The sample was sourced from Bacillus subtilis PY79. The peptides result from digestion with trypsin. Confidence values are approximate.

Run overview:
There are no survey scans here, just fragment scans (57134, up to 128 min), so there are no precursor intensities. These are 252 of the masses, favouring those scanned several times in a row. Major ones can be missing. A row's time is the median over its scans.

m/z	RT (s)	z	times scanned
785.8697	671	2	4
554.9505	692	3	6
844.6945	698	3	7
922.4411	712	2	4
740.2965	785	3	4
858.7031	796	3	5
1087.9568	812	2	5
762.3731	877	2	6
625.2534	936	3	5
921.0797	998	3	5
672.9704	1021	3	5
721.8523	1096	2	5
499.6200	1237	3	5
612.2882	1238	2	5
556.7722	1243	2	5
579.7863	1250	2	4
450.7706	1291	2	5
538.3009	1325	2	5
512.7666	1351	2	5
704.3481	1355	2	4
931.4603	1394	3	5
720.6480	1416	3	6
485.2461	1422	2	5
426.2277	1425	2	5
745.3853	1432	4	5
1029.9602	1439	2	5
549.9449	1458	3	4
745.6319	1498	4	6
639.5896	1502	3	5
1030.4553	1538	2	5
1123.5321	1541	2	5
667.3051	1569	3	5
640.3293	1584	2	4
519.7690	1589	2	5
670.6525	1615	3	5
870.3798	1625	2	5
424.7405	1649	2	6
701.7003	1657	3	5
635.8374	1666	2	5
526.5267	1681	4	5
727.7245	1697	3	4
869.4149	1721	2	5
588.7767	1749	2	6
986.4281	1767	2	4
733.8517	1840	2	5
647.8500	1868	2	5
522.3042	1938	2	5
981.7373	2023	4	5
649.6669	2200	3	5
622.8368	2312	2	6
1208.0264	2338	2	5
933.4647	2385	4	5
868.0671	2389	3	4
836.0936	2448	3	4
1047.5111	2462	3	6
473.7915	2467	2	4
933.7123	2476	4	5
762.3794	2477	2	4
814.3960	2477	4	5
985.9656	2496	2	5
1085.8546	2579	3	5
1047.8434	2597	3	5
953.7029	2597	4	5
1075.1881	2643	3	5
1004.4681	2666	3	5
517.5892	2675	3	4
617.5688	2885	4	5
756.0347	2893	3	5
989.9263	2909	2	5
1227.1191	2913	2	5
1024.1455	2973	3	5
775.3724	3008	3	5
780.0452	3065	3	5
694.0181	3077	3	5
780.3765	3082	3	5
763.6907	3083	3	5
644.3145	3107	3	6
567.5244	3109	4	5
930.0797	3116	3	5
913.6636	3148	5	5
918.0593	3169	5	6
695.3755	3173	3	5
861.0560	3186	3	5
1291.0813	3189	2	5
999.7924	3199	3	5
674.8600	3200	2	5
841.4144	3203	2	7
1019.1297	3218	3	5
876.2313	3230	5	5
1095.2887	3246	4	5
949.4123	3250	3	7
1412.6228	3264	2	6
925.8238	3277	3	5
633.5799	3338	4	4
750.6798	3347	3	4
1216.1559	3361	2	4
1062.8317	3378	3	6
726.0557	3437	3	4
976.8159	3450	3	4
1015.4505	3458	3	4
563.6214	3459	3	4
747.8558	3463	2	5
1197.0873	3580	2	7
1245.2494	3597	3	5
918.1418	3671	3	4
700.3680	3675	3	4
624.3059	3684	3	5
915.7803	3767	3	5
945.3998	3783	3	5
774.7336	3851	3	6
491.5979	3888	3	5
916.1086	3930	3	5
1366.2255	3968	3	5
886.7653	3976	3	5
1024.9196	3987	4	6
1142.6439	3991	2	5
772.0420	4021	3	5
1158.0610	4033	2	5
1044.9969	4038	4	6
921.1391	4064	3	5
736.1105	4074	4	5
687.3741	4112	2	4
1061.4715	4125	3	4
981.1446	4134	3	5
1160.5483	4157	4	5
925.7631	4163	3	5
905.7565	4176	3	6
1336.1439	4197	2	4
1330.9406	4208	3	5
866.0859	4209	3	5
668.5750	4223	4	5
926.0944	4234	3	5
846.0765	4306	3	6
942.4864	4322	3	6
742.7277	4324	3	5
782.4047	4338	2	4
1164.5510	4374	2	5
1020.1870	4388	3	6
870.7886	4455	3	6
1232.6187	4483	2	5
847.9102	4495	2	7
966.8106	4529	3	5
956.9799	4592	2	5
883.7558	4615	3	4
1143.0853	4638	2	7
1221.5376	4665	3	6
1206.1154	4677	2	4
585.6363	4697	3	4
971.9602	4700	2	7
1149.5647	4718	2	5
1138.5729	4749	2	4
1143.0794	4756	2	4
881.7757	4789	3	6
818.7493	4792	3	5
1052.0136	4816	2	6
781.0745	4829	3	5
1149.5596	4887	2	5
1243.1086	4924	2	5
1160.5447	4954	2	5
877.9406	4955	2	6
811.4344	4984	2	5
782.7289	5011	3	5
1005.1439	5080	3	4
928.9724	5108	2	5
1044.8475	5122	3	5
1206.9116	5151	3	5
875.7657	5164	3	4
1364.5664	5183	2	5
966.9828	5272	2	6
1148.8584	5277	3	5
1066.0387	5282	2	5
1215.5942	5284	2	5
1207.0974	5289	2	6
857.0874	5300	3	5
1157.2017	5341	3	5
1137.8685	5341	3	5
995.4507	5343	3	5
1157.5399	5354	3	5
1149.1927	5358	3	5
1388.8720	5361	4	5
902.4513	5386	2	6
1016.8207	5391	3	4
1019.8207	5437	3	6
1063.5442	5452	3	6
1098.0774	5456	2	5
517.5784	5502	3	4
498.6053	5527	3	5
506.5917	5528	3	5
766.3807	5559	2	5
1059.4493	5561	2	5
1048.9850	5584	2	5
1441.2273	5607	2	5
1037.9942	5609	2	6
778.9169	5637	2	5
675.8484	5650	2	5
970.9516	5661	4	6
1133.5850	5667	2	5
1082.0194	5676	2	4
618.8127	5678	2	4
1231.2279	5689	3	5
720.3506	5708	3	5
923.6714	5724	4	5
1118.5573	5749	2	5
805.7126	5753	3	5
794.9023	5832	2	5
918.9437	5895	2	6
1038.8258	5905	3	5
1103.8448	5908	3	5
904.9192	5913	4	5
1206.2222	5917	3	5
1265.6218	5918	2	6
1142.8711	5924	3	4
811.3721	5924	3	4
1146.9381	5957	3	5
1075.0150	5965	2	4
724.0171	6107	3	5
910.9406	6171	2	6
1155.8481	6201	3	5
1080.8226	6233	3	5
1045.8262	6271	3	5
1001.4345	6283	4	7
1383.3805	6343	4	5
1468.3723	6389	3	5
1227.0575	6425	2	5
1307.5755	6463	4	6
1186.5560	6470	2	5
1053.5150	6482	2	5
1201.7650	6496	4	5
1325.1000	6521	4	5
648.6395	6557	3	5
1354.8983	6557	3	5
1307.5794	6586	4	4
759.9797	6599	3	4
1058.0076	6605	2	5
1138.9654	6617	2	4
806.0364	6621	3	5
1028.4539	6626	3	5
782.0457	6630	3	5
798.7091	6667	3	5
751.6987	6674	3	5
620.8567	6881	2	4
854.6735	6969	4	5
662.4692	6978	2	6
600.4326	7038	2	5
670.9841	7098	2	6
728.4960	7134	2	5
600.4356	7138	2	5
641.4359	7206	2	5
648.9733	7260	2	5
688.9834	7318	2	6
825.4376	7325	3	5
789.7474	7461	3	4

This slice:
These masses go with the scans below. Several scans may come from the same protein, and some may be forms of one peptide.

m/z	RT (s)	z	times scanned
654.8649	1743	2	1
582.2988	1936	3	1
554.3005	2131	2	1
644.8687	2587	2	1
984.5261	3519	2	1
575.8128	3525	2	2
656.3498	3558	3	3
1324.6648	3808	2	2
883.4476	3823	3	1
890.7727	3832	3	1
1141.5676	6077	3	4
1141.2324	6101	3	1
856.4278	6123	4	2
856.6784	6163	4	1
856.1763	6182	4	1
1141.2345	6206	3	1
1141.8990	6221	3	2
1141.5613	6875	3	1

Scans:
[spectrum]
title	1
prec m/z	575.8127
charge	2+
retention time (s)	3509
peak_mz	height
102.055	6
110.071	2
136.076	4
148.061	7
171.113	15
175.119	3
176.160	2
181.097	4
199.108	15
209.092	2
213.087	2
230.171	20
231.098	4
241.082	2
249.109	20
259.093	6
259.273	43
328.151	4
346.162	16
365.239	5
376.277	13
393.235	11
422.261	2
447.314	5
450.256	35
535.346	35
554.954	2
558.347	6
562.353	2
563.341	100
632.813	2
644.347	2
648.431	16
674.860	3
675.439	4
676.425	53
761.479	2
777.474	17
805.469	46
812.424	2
Top hit: (+229.16)-YGLIEPTE, 0.99
Source protein: Ribosome hibernation promotion factor (yvyD, P28368)
Matched peaks: {"563.341": "b3", "676.425": "b4", "805.469": "b5", "450.256": "b2", "535.346": "a3", "249.109": "y2", "230.171": "cleaved tag", "777.474": "a5", "346.162": "y3", "648.431": "a4", "199.108": "int(PT)", "171.113": "int(GL)", "393.235": "b1", "148.061": "y1", "102.055": "imm E", "365.239": "a1", "231.098": "y2-H2O", "136.076": "imm Y", "181.097": "int(PT-H2O)", "328.151": "y3-H2O", "422.261": "a2"}

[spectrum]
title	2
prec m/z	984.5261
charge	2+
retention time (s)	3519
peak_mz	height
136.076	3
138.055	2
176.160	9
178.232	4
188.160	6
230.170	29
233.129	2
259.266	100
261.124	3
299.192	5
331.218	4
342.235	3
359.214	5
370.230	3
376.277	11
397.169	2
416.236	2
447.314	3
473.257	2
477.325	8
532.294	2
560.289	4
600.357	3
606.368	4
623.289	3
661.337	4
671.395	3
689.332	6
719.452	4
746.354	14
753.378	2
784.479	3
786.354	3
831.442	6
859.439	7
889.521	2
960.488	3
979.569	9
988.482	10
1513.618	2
Top hit: (+229.16)-EGGSEGIEPYLETK(+229.16) picked at isotope +1, 0.99
Source protein: Succinate-semialdehyde dehydrogenase [NADP(+)] (gabD, P94428)
Matched peaks: {"230.170": "cleaved tag", "746.354": "b6", "376.277": "y1", "988.482": "b8", "979.569": "y6", "477.325": "y2", "859.439": "b7", "831.442": "a7", "689.332": "b5", "359.214": "b1", "331.218": "a1", "560.289": "b4", "606.368": "y3", "719.452": "y4", "661.337": "a5", "960.488": "a8", "136.076": "imm Y", "473.257": "b3", "416.236": "b2", "532.294": "a4"}

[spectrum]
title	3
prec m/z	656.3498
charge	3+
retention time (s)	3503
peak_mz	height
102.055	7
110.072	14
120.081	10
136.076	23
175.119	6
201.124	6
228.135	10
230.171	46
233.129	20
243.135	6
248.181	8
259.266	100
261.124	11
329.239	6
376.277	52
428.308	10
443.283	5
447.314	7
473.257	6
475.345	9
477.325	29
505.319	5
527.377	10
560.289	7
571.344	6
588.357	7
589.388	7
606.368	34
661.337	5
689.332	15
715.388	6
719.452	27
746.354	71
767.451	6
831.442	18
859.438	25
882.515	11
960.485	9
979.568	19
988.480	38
Top hit: (+229.16)-EGGSEGIEPYLETK(+229.16), 0.99
Source protein: Succinate-semialdehyde dehydrogenase [NADP(+)] (gabD, P94428)
Matched peaks: {"746.354": "b6", "376.277": "y1", "230.171": "cleaved tag", "988.480": "b8", "606.368": "y3", "477.325": "y2", "719.452": "y4", "859.438": "b7", "136.076": "imm Y", "233.129": "int(PY-CO)", "979.568": "y6", "831.442": "a7", "689.332": "b5", "882.515": "y5", "261.124": "int(PY)", "960.485": "a8", "588.357": "y3-H2O", "560.289": "b4", "102.055": "imm E", "473.257": "b3", "243.135": "int(IE)", "661.337": "a5"}

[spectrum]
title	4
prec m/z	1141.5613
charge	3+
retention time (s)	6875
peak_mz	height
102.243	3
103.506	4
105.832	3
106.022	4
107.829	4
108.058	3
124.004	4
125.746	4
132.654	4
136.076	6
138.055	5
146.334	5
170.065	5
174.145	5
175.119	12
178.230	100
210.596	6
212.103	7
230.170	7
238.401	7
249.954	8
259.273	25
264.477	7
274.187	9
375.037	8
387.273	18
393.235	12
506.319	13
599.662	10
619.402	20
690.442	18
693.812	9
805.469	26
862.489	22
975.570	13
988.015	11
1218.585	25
Top hit: (+229.16)-YLLAN(+0.98)GLGSDTDIAVQDDIEEEESLDIVR, 0.90
Source protein: Ribosome hibernation promotion factor (yvyD, P28368)
Matched peaks: {"805.469": "b5", "1218.585": "y10", "862.489": "b6", "619.402": "b3", "387.273": "y3", "690.442": "b4", "975.570": "b7", "506.319": "b2", "393.235": "b1", "175.119": "y1", "274.187": "y2", "230.170": "cleaved tag", "136.076": "imm Y"}

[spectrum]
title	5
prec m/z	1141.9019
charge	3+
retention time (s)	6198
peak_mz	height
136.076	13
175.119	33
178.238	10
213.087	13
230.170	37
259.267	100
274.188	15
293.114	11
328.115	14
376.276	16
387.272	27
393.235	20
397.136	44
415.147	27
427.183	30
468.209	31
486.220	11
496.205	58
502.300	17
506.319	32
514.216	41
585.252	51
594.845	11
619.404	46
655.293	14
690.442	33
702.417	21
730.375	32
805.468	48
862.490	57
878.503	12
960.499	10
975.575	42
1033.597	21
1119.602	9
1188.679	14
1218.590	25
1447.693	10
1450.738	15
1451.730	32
Top hit: (+229.16)-YLLAN(+0.98)GLGSDTDIAVQDDIEEEESLDIVR picked at isotope +1, 0.90
Source protein: Ribosome hibernation promotion factor (yvyD, P28368)
Matched peaks: {"862.490": "b6", "805.468": "b5", "619.404": "b3", "975.575": "b7", "230.170": "cleaved tag", "690.442": "b4", "175.119": "y1", "1451.730": "b12 isotope", "506.319": "b2", "387.272": "y3", "1218.590": "y10", "702.417": "y6", "393.235": "b1", "502.300": "y4", "274.188": "y2", "1450.738": "b12", "136.076": "imm Y", "960.499": "y8"}

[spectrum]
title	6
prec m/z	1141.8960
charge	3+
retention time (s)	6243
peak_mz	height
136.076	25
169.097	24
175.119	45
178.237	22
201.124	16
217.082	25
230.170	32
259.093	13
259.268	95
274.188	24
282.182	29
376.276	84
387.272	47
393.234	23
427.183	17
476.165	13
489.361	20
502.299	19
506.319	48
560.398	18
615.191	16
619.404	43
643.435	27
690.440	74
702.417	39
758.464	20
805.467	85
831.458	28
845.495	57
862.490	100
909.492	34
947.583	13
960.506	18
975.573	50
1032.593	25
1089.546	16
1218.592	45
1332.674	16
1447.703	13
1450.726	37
Top hit: (+229.16)-YLLAN(+0.98)GLGSDTDIAVQDDIEEEESLDIVR picked at isotope +1, 0.50 or (+229.16)-YLLAN(+0.98)GLGSDTDIAVQ(+0.98)DDIEEEESLDIVR, 0.35
Source protein: Ribosome hibernation promotion factor (yvyD, P28368)
Matched peaks (best match): {"862.490": "b6", "805.467": "b5", "690.440": "b4", "975.573": "b7", "506.319": "b2", "387.272": "y3", "1218.592": "y10", "175.119": "y1", "619.404": "b3", "702.417": "y6", "1450.726": "b12", "230.170": "cleaved tag", "831.458": "y7", "1032.593": "b8", "136.076": "imm Y", "217.082": "int(DT)", "274.188": "y2", "393.234": "b1", "502.299": "y4", "960.506": "y8", "201.124": "int(SL)", "1089.546": "y9", "947.583": "a7", "259.093": "int(EE)"}

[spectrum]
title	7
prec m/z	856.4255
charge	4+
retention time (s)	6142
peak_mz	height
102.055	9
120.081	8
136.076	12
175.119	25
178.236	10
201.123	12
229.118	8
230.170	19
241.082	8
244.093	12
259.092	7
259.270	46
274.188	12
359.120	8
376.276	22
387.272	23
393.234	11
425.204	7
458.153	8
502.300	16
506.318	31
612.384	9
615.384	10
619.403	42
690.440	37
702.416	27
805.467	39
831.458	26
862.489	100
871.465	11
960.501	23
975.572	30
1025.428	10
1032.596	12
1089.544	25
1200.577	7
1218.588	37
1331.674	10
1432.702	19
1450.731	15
Same neutral mass as scan 4, at another charge, but 12 min earlier. The peaks in common include that scan's b4, b5, b6, b7, y1, y2, y3 and y10.
Top hit: (+229.16)-YLLAN(+0.98)GLGSDTDIAVQDDIEEEESLDIVR, 0.99
Source protein: Ribosome hibernation promotion factor (yvyD, P28368)
Matched peaks: {"862.489": "b6", "619.403": "b3", "805.467": "b5", "1218.588": "y10", "690.440": "b4", "506.318": "b2", "975.572": "b7", "702.416": "y6", "831.458": "y7", "1089.544": "y9", "175.119": "y1", "387.272": "y3", "960.501": "y8", "230.170": "cleaved tag", "502.300": "y4", "1450.731": "b12", "136.076": "imm Y", "1032.596": "b8", "201.123": "int(SL)", "274.188": "y2", "244.093": "int(QD)", "393.234": "b1", "615.384": "y5", "1331.674": "y11", "102.055": "imm E", "241.082": "int(EE-H2O)", "359.120": "int(QDD)", "229.118": "int(DI)", "1200.577": "y10-H2O", "259.092": "int(EE)"}

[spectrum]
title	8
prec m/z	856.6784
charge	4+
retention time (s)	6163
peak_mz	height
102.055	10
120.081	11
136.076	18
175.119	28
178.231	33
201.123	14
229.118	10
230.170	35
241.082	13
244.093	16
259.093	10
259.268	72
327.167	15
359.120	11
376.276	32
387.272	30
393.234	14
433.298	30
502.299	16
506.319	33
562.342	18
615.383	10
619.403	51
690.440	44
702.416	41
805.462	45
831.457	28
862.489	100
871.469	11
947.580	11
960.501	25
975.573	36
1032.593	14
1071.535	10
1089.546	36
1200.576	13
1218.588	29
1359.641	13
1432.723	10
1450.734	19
Top hit: (+229.16)-YLLAN(+0.98)GLGSDTDIAVQDDIEEEESLDIVR picked at isotope +1, 0.90
Source protein: Ribosome hibernation promotion factor (yvyD, P28368)
Matched peaks: {"862.489": "b6", "619.403": "b3", "805.462": "b5", "690.440": "b4", "702.416": "y6", "1089.546": "y9", "975.573": "b7", "230.170": "cleaved tag", "506.319": "b2", "387.272": "y3", "1218.588": "y10", "175.119": "y1", "831.457": "y7", "960.501": "y8", "1450.734": "b12", "136.076": "imm Y", "502.299": "y4", "244.093": "int(QD)", "393.234": "b1", "201.123": "int(SL)", "1032.593": "b8", "241.082": "int(EE-H2O)", "1200.576": "y10-H2O", "359.120": "int(QDD)", "947.580": "a7", "229.118": "int(DI)", "1071.535": "y9-H2O", "1432.723": "b12-H2O", "102.055": "imm E", "259.093": "int(EE)", "615.383": "y5"}

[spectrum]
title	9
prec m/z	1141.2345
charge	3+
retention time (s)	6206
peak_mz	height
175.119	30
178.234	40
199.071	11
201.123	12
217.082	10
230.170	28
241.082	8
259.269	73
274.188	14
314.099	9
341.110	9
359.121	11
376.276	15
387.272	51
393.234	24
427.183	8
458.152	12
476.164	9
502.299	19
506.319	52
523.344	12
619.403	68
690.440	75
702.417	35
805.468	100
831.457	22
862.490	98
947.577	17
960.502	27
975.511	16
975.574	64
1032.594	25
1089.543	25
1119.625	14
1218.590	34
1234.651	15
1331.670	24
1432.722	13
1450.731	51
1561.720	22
Against scan 4, the neutral mass is about 0.98 Da lighter. The peaks in common include scan 4's b1, b2, b3, b4, y1, y2, y3 and y10.
Top hit: (+229.16)-YLLANGLGSDTDIAVQDDIEEEESLDIVR, 0.99
Source protein: Ribosome hibernation promotion factor (yvyD, P28368)
Matched peaks: {"690.440": "b4", "619.403": "b3", "506.319": "b2", "387.272": "y3", "702.417": "y6", "1218.590": "y10", "175.119": "y1", "230.170": "cleaved tag", "960.502": "y8", "1089.543": "y9", "1331.670": "y11", "393.234": "b1", "831.457": "y7", "1561.720": "y13", "502.299": "y4", "274.188": "y2", "1432.722": "b12-NH3", "201.123": "int(SL)", "199.071": "int(DT-H2O)", "359.121": "int(QDD)", "217.082": "int(DT)"}

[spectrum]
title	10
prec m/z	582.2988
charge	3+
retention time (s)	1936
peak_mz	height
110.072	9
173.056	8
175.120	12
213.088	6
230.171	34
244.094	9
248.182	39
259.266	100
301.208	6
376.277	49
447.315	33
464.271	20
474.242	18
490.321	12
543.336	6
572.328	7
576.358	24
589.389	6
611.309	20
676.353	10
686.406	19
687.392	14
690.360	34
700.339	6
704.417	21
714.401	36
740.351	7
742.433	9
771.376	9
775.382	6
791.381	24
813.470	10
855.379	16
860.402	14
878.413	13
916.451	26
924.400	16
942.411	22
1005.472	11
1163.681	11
Top hit: (+229.16)-AYM(+15.99)EDSVQEAK(+229.16), 0.99
Source protein: DNA polymerase I (polA, O34996)
Matched peaks: {"376.277": "y1", "230.171": "cleaved tag", "447.315": "y2", "791.381": "b5-CH4SO", "576.358": "y3", "942.411": "b6", "704.417": "y4", "611.309": "b3", "464.271": "b2", "686.406": "y4-H2O", "924.400": "b6-H2O", "855.379": "b5", "687.392": "y4-NH3", "878.413": "b6-CH4SO", "676.353": "b4-CH4SO", "740.351": "b4", "301.208": "b1"}

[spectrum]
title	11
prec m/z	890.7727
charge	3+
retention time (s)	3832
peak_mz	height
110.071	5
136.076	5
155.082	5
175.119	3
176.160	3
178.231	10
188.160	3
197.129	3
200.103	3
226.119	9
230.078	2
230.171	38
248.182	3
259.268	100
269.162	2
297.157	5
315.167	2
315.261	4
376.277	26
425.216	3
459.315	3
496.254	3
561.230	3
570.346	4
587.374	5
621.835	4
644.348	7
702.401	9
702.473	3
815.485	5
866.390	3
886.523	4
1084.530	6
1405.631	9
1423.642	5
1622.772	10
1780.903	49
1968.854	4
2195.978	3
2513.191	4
Top hit: no confident match

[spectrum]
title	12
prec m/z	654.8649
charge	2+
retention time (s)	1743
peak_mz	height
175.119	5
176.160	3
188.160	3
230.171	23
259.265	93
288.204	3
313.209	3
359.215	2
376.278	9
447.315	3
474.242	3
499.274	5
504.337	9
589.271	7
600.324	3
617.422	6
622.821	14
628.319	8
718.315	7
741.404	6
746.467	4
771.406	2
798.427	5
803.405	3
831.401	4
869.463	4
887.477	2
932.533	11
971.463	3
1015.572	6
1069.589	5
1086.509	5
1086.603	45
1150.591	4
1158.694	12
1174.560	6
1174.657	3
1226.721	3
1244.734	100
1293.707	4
Top hit: (+229.16)-M(+15.99)GEELGAK(+229.16), 0.90
Source protein: DNA polymerase I (polA, O34996)
Matched peaks: {"230.171": "cleaved tag", "932.533": "y7", "376.278": "y1", "504.337": "y3", "628.319": "b4-CH4SO", "617.422": "y4", "741.404": "b5-CH4SO", "798.427": "b6-CH4SO", "499.274": "b3-CH4SO", "746.467": "y5", "869.463": "b7-CH4SO", "447.315": "y2"}

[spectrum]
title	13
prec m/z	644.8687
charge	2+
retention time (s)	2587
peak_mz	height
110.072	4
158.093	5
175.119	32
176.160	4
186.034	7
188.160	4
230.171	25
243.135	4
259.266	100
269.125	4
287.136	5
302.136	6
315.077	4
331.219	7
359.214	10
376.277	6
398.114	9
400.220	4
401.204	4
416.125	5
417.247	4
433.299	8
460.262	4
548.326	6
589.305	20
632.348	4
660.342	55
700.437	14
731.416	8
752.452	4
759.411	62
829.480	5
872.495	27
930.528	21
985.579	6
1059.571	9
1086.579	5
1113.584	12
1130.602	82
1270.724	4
Top hit: (+229.16)-ETEAVILER, 0.99
Source protein: Putative competence-damage inducible protein (cinA, P46323)
Matched peaks: {"759.411": "b5", "660.342": "b4", "175.119": "y1", "872.495": "b6", "230.171": "cleaved tag", "930.528": "y8", "589.305": "b3", "700.437": "y6", "359.214": "b1", "731.416": "a5", "331.219": "a1", "302.136": "int(TEA)", "985.579": "b7", "829.480": "y7", "287.136": "y2-NH3", "158.093": "y1-NH3", "400.220": "y3-NH3", "460.262": "b2", "632.348": "a4", "243.135": "int(LE)", "417.247": "y3", "401.204": "int(TEAV)"}

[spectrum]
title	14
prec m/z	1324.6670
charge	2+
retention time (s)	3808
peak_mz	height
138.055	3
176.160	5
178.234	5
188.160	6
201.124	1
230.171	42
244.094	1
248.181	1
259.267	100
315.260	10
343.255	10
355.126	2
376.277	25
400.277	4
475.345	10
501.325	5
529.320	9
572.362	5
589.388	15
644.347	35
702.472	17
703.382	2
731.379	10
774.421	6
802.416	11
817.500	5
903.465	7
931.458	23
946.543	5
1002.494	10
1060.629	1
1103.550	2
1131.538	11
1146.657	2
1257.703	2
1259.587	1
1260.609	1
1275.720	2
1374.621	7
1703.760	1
Top hit: (+229.16)-LGEDSAEAEQDQSLEDINVK(+229.16), 0.99
Source protein: DNA polymerase I (polA, O34996)
Matched peaks: {"230.171": "cleaved tag", "644.347": "b4", "376.277": "y1", "931.458": "b7", "702.472": "y4", "589.388": "y3", "802.416": "b6", "1131.538": "b9", "475.345": "y2", "315.260": "a1", "343.255": "b1", "731.379": "b5", "1002.494": "b8", "529.320": "b3", "903.465": "a7", "1374.621": "b11", "774.421": "a6", "817.500": "y5", "572.362": "y3-NH3", "501.325": "a3", "946.543": "y6", "400.277": "b2", "703.382": "a5", "1146.657": "y8", "1103.550": "a9", "1257.703": "y9-NH3", "244.094": "int(QD)", "201.124": "int(SL)", "1259.587": "b10"}

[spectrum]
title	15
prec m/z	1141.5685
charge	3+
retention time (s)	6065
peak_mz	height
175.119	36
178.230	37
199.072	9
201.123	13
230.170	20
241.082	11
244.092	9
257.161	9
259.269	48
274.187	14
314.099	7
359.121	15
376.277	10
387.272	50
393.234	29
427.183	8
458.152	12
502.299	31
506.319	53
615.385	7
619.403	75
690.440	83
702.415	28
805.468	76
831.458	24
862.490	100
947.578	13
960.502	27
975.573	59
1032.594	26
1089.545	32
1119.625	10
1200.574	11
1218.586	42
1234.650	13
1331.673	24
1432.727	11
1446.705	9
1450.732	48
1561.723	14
Same neutral mass as scan 7, at another charge. Recurring here: scan 7's y4, y5, y6, y7, y8, y9, y10 and y11.
Top hit: (+229.16)-YLLAN(+0.98)GLGSDTDIAVQDDIEEEESLDIVR, 0.99
Source protein: Ribosome hibernation promotion factor (yvyD, P28368)
Matched peaks: {"862.490": "b6", "690.440": "b4", "805.468": "b5", "619.403": "b3", "975.573": "b7", "506.319": "b2", "387.272": "y3", "1450.732": "b12", "1218.586": "y10", "175.119": "y1", "1089.545": "y9", "502.299": "y4", "393.234": "b1", "702.415": "y6", "960.502": "y8", "1032.594": "b8", "831.458": "y7", "1331.673": "y11", "230.170": "cleaved tag", "359.121": "int(QDD)", "1561.723": "y13", "274.187": "y2", "1234.650": "b10", "201.123": "int(SL)", "947.578": "a7", "1200.574": "y10-H2O", "1432.727": "b12-H2O", "1119.625": "b9", "244.092": "int(QD)", "1446.705": "y12", "257.161": "y2-NH3", "615.385": "y5"}

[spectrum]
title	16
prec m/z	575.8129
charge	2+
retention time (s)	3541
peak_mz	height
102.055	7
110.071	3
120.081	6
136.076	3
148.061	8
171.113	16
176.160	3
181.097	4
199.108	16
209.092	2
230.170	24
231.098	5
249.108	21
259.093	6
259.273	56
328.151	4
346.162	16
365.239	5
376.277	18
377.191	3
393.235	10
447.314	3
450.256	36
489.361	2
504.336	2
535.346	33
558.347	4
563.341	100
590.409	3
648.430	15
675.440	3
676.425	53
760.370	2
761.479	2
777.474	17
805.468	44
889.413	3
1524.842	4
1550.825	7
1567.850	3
Same precursor as scan 1. Recurring here: scan 1's b1, b2, b3, b4, b5, y1, y2 and y3.
Top hit: (+229.16)-YGLIEPTE, 0.99
Source protein: Ribosome hibernation promotion factor (yvyD, P28368)
Matched peaks: {"563.341": "b3", "676.425": "b4", "805.468": "b5", "450.256": "b2", "535.346": "a3", "230.170": "cleaved tag", "249.108": "y2", "777.474": "a5", "346.162": "y3", "171.113": "int(GL)", "199.108": "int(PT)", "648.430": "a4", "393.235": "b1", "148.061": "y1", "102.055": "imm E", "231.098": "y2-H2O", "365.239": "a1", "328.151": "y3-H2O", "181.097": "int(PT-H2O)", "136.076": "imm Y"}

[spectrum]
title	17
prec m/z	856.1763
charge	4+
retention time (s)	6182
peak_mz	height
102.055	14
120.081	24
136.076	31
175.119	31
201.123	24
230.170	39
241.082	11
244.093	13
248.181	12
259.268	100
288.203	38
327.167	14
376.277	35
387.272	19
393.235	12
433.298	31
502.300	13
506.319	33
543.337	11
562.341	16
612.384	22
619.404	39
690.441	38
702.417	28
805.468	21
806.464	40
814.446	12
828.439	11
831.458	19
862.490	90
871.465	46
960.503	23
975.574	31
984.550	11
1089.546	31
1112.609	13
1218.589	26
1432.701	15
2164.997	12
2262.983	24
The same neutral mass as scan 9, at another charge and at about the same time. Recurring here: scan 9's y1, y3, y4, y6, y7, y8, y9 and y10.
Top hit: (+229.16)-YLLANGLGSDTDIAVQDDIEEEESLDIVR, 0.90
Source protein: Ribosome hibernation promotion factor (yvyD, P28368)
Matched peaks: {"230.170": "cleaved tag", "619.404": "b3", "690.441": "b4", "506.319": "b2", "1089.546": "y9", "175.119": "y1", "136.076": "imm Y", "702.417": "y6", "1218.589": "y10", "960.503": "y8", "831.458": "y7", "387.272": "y3", "102.055": "imm E", "502.300": "y4", "393.235": "b1"}

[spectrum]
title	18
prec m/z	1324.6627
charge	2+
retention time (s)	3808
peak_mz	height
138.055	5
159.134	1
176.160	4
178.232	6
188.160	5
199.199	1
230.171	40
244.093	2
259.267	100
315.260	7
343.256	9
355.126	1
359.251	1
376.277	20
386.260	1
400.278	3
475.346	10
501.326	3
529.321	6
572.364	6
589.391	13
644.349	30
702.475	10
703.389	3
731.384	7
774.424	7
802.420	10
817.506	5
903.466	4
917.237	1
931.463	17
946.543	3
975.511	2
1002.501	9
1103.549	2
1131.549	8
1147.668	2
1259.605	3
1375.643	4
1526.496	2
The same precursor as scan 14 and at about the same time. Shared peaks include scan 14's b9, b10, y1, y2, y3, y4, y5 and y6.
Top hit: (+229.16)-LGEDSAEAEQDQSLEDINVK(+229.16), 0.99
Source protein: DNA polymerase I (polA, O34996)
Matched peaks: {"230.171": "cleaved tag", "644.349": "b4", "376.277": "y1", "931.463": "b7", "589.391": "y3", "475.346": "y2", "702.475": "y4", "802.420": "b6", "343.256": "b1", "1002.501": "b8", "1131.549": "b9", "731.384": "b5", "774.424": "a6", "315.260": "a1", "529.321": "b3", "572.364": "y3-NH3", "817.506": "y5", "903.466": "a7", "703.389": "a5", "946.543": "y6", "501.326": "a3", "400.278": "b2", "1259.605": "b10", "1103.549": "a9", "244.093": "int(QD)", "359.251": "y1-NH3"}

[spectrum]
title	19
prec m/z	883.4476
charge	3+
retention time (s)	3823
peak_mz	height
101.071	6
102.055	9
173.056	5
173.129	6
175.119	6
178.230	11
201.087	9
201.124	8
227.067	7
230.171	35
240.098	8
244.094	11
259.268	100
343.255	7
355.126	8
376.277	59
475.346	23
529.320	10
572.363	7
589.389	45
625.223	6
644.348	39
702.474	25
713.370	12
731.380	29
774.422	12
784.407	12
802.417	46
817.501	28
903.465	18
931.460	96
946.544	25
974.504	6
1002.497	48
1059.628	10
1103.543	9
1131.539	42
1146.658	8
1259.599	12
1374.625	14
Same neutral mass as scan 14, in a different charge state and at about the same time. Recurring here: that scan's b11, y1, y2, y3, y4, y5, y6 and y8.
Top hit: (+229.16)-LGEDSAEAEQDQSLEDINVK(+229.16), 0.99
Source protein: DNA polymerase I (polA, O34996)
Matched peaks: {"931.460": "b7", "376.277": "y1", "1002.497": "b8", "802.417": "b6", "589.389": "y3", "1131.539": "b9", "644.348": "b4", "230.171": "cleaved tag", "731.380": "b5", "817.501": "y5", "702.474": "y4", "946.544": "y6", "475.346": "y2", "903.465": "a7", "1374.625": "b11", "774.422": "a6", "1259.599": "b10", "784.407": "b6-H2O", "713.370": "b5-H2O", "244.094": "int(QD)", "529.320": "b3", "1059.628": "y7", "102.055": "imm E", "1103.543": "a9", "201.087": "int(AE)", "201.124": "int(SL)", "1146.658": "y8", "343.255": "b1", "572.363": "y3-NH3", "173.129": "int(SL-CO)", "101.071": "imm Q", "974.504": "a8"}

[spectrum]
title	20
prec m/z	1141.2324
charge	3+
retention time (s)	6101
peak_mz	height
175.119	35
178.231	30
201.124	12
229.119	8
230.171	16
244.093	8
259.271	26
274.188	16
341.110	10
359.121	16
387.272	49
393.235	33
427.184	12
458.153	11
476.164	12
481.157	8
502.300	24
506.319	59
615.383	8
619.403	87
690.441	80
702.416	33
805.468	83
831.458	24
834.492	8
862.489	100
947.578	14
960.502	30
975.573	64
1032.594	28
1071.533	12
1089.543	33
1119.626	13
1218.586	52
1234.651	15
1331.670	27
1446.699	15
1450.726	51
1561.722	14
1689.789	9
The same neutral mass as scan 17, in a different charge state. Shared peaks include that scan's y1, y3, y4, y6, y7, y8, y9 and y10.
Top hit: (+229.16)-YLLANGLGSDTDIAVQDDIEEEESLDIVR, 0.90
Source protein: Ribosome hibernation promotion factor (yvyD, P28368)
Matched peaks: {"619.403": "b3", "690.441": "b4", "506.319": "b2", "1218.586": "y10", "387.272": "y3", "175.119": "y1", "393.235": "b1", "702.416": "y6", "1089.543": "y9", "960.502": "y8", "1331.670": "y11", "502.300": "y4", "831.458": "y7", "359.121": "int(QDD)", "274.188": "y2", "230.171": "cleaved tag", "1446.699": "y12", "1561.722": "y13", "201.124": "int(SL)", "1071.533": "y9-H2O", "1689.789": "y14", "229.119": "int(DI)", "615.383": "y5", "244.093": "int(QD)"}

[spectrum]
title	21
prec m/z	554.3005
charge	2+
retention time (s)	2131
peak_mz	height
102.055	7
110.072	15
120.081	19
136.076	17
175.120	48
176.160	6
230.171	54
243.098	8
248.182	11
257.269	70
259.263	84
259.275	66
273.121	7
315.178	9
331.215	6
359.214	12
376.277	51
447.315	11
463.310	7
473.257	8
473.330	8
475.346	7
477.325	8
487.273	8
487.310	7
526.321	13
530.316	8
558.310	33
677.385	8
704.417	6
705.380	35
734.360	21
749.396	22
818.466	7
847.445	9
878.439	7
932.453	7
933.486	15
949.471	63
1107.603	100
Top hit: (+229.16)-EAGAFIDR, 0.99
Source protein: DNA polymerase I (polA, O34996)
Matched peaks: {"1107.603": "precursor", "230.171": "cleaved tag", "175.120": "y1", "705.380": "b5", "558.310": "b4", "749.396": "y7", "120.081": "imm F", "933.486": "b7", "359.214": "b1", "487.273": "b3", "530.316": "a4", "677.385": "a5", "102.055": "imm E", "273.121": "y2-NH3", "818.466": "b6", "331.215": "a1"}

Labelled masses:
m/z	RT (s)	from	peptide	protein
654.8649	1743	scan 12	(+229.16)-M(+15.99)GEELGAK(+229.16)	polA
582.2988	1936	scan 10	(+229.16)-AYM(+15.99)EDSVQEAK(+229.16)	polA
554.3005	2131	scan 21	(+229.16)-EAGAFIDR	polA
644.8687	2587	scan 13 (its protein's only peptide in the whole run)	(+229.16)-ETEAVILER	cinA (rests on one peptide)
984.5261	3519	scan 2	(+229.16)-EGGSEGIEPYLETK(+229.16) picked at isotope +1	gabD
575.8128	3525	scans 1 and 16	(+229.16)-YGLIEPTE	yvyD
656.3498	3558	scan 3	(+229.16)-EGGSEGIEPYLETK(+229.16)	gabD
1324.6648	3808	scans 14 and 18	(+229.16)-LGEDSAEAEQDQSLEDINVK(+229.16)	polA
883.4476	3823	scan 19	(+229.16)-LGEDSAEAEQDQSLEDINVK(+229.16)	polA
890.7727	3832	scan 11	no label	-
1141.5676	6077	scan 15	(+229.16)-YLLAN(+0.98)GLGSDTDIAVQDDIEEEESLDIVR	yvyD
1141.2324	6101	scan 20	(+229.16)-YLLANGLGSDTDIAVQDDIEEEESLDIVR	yvyD
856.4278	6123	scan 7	(+229.16)-YLLAN(+0.98)GLGSDTDIAVQDDIEEEESLDIVR	yvyD
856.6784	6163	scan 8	(+229.16)-YLLAN(+0.98)GLGSDTDIAVQDDIEEEESLDIVR picked at isotope +1	yvyD
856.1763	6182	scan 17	(+229.16)-YLLANGLGSDTDIAVQDDIEEEESLDIVR	yvyD
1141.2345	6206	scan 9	(+229.16)-YLLANGLGSDTDIAVQDDIEEEESLDIVR	yvyD
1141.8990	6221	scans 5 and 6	(+229.16)-YLLAN(+0.98)GLGSDTDIAVQDDIEEEESLDIVR picked at isotope +1	yvyD
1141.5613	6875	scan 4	(+229.16)-YLLAN(+0.98)GLGSDTDIAVQDDIEEEESLDIVR	yvyD

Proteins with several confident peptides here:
- Scans 1, 4, 5, 6, 7, 8, 9, 15, 16, 17 and 20: 2 peptides of Ribosome hibernation promotion factor (yvyD, P28368). These scans cover residues 107-135 and 182-189 of its 189 residues.
- Scans 10, 12, 14, 18, 19 and 21: 4 peptides of DNA polymerase I (polA, O34996). These scans cover residues 287-306, 507-514, 735-742 and 752-762 of its 880 residues.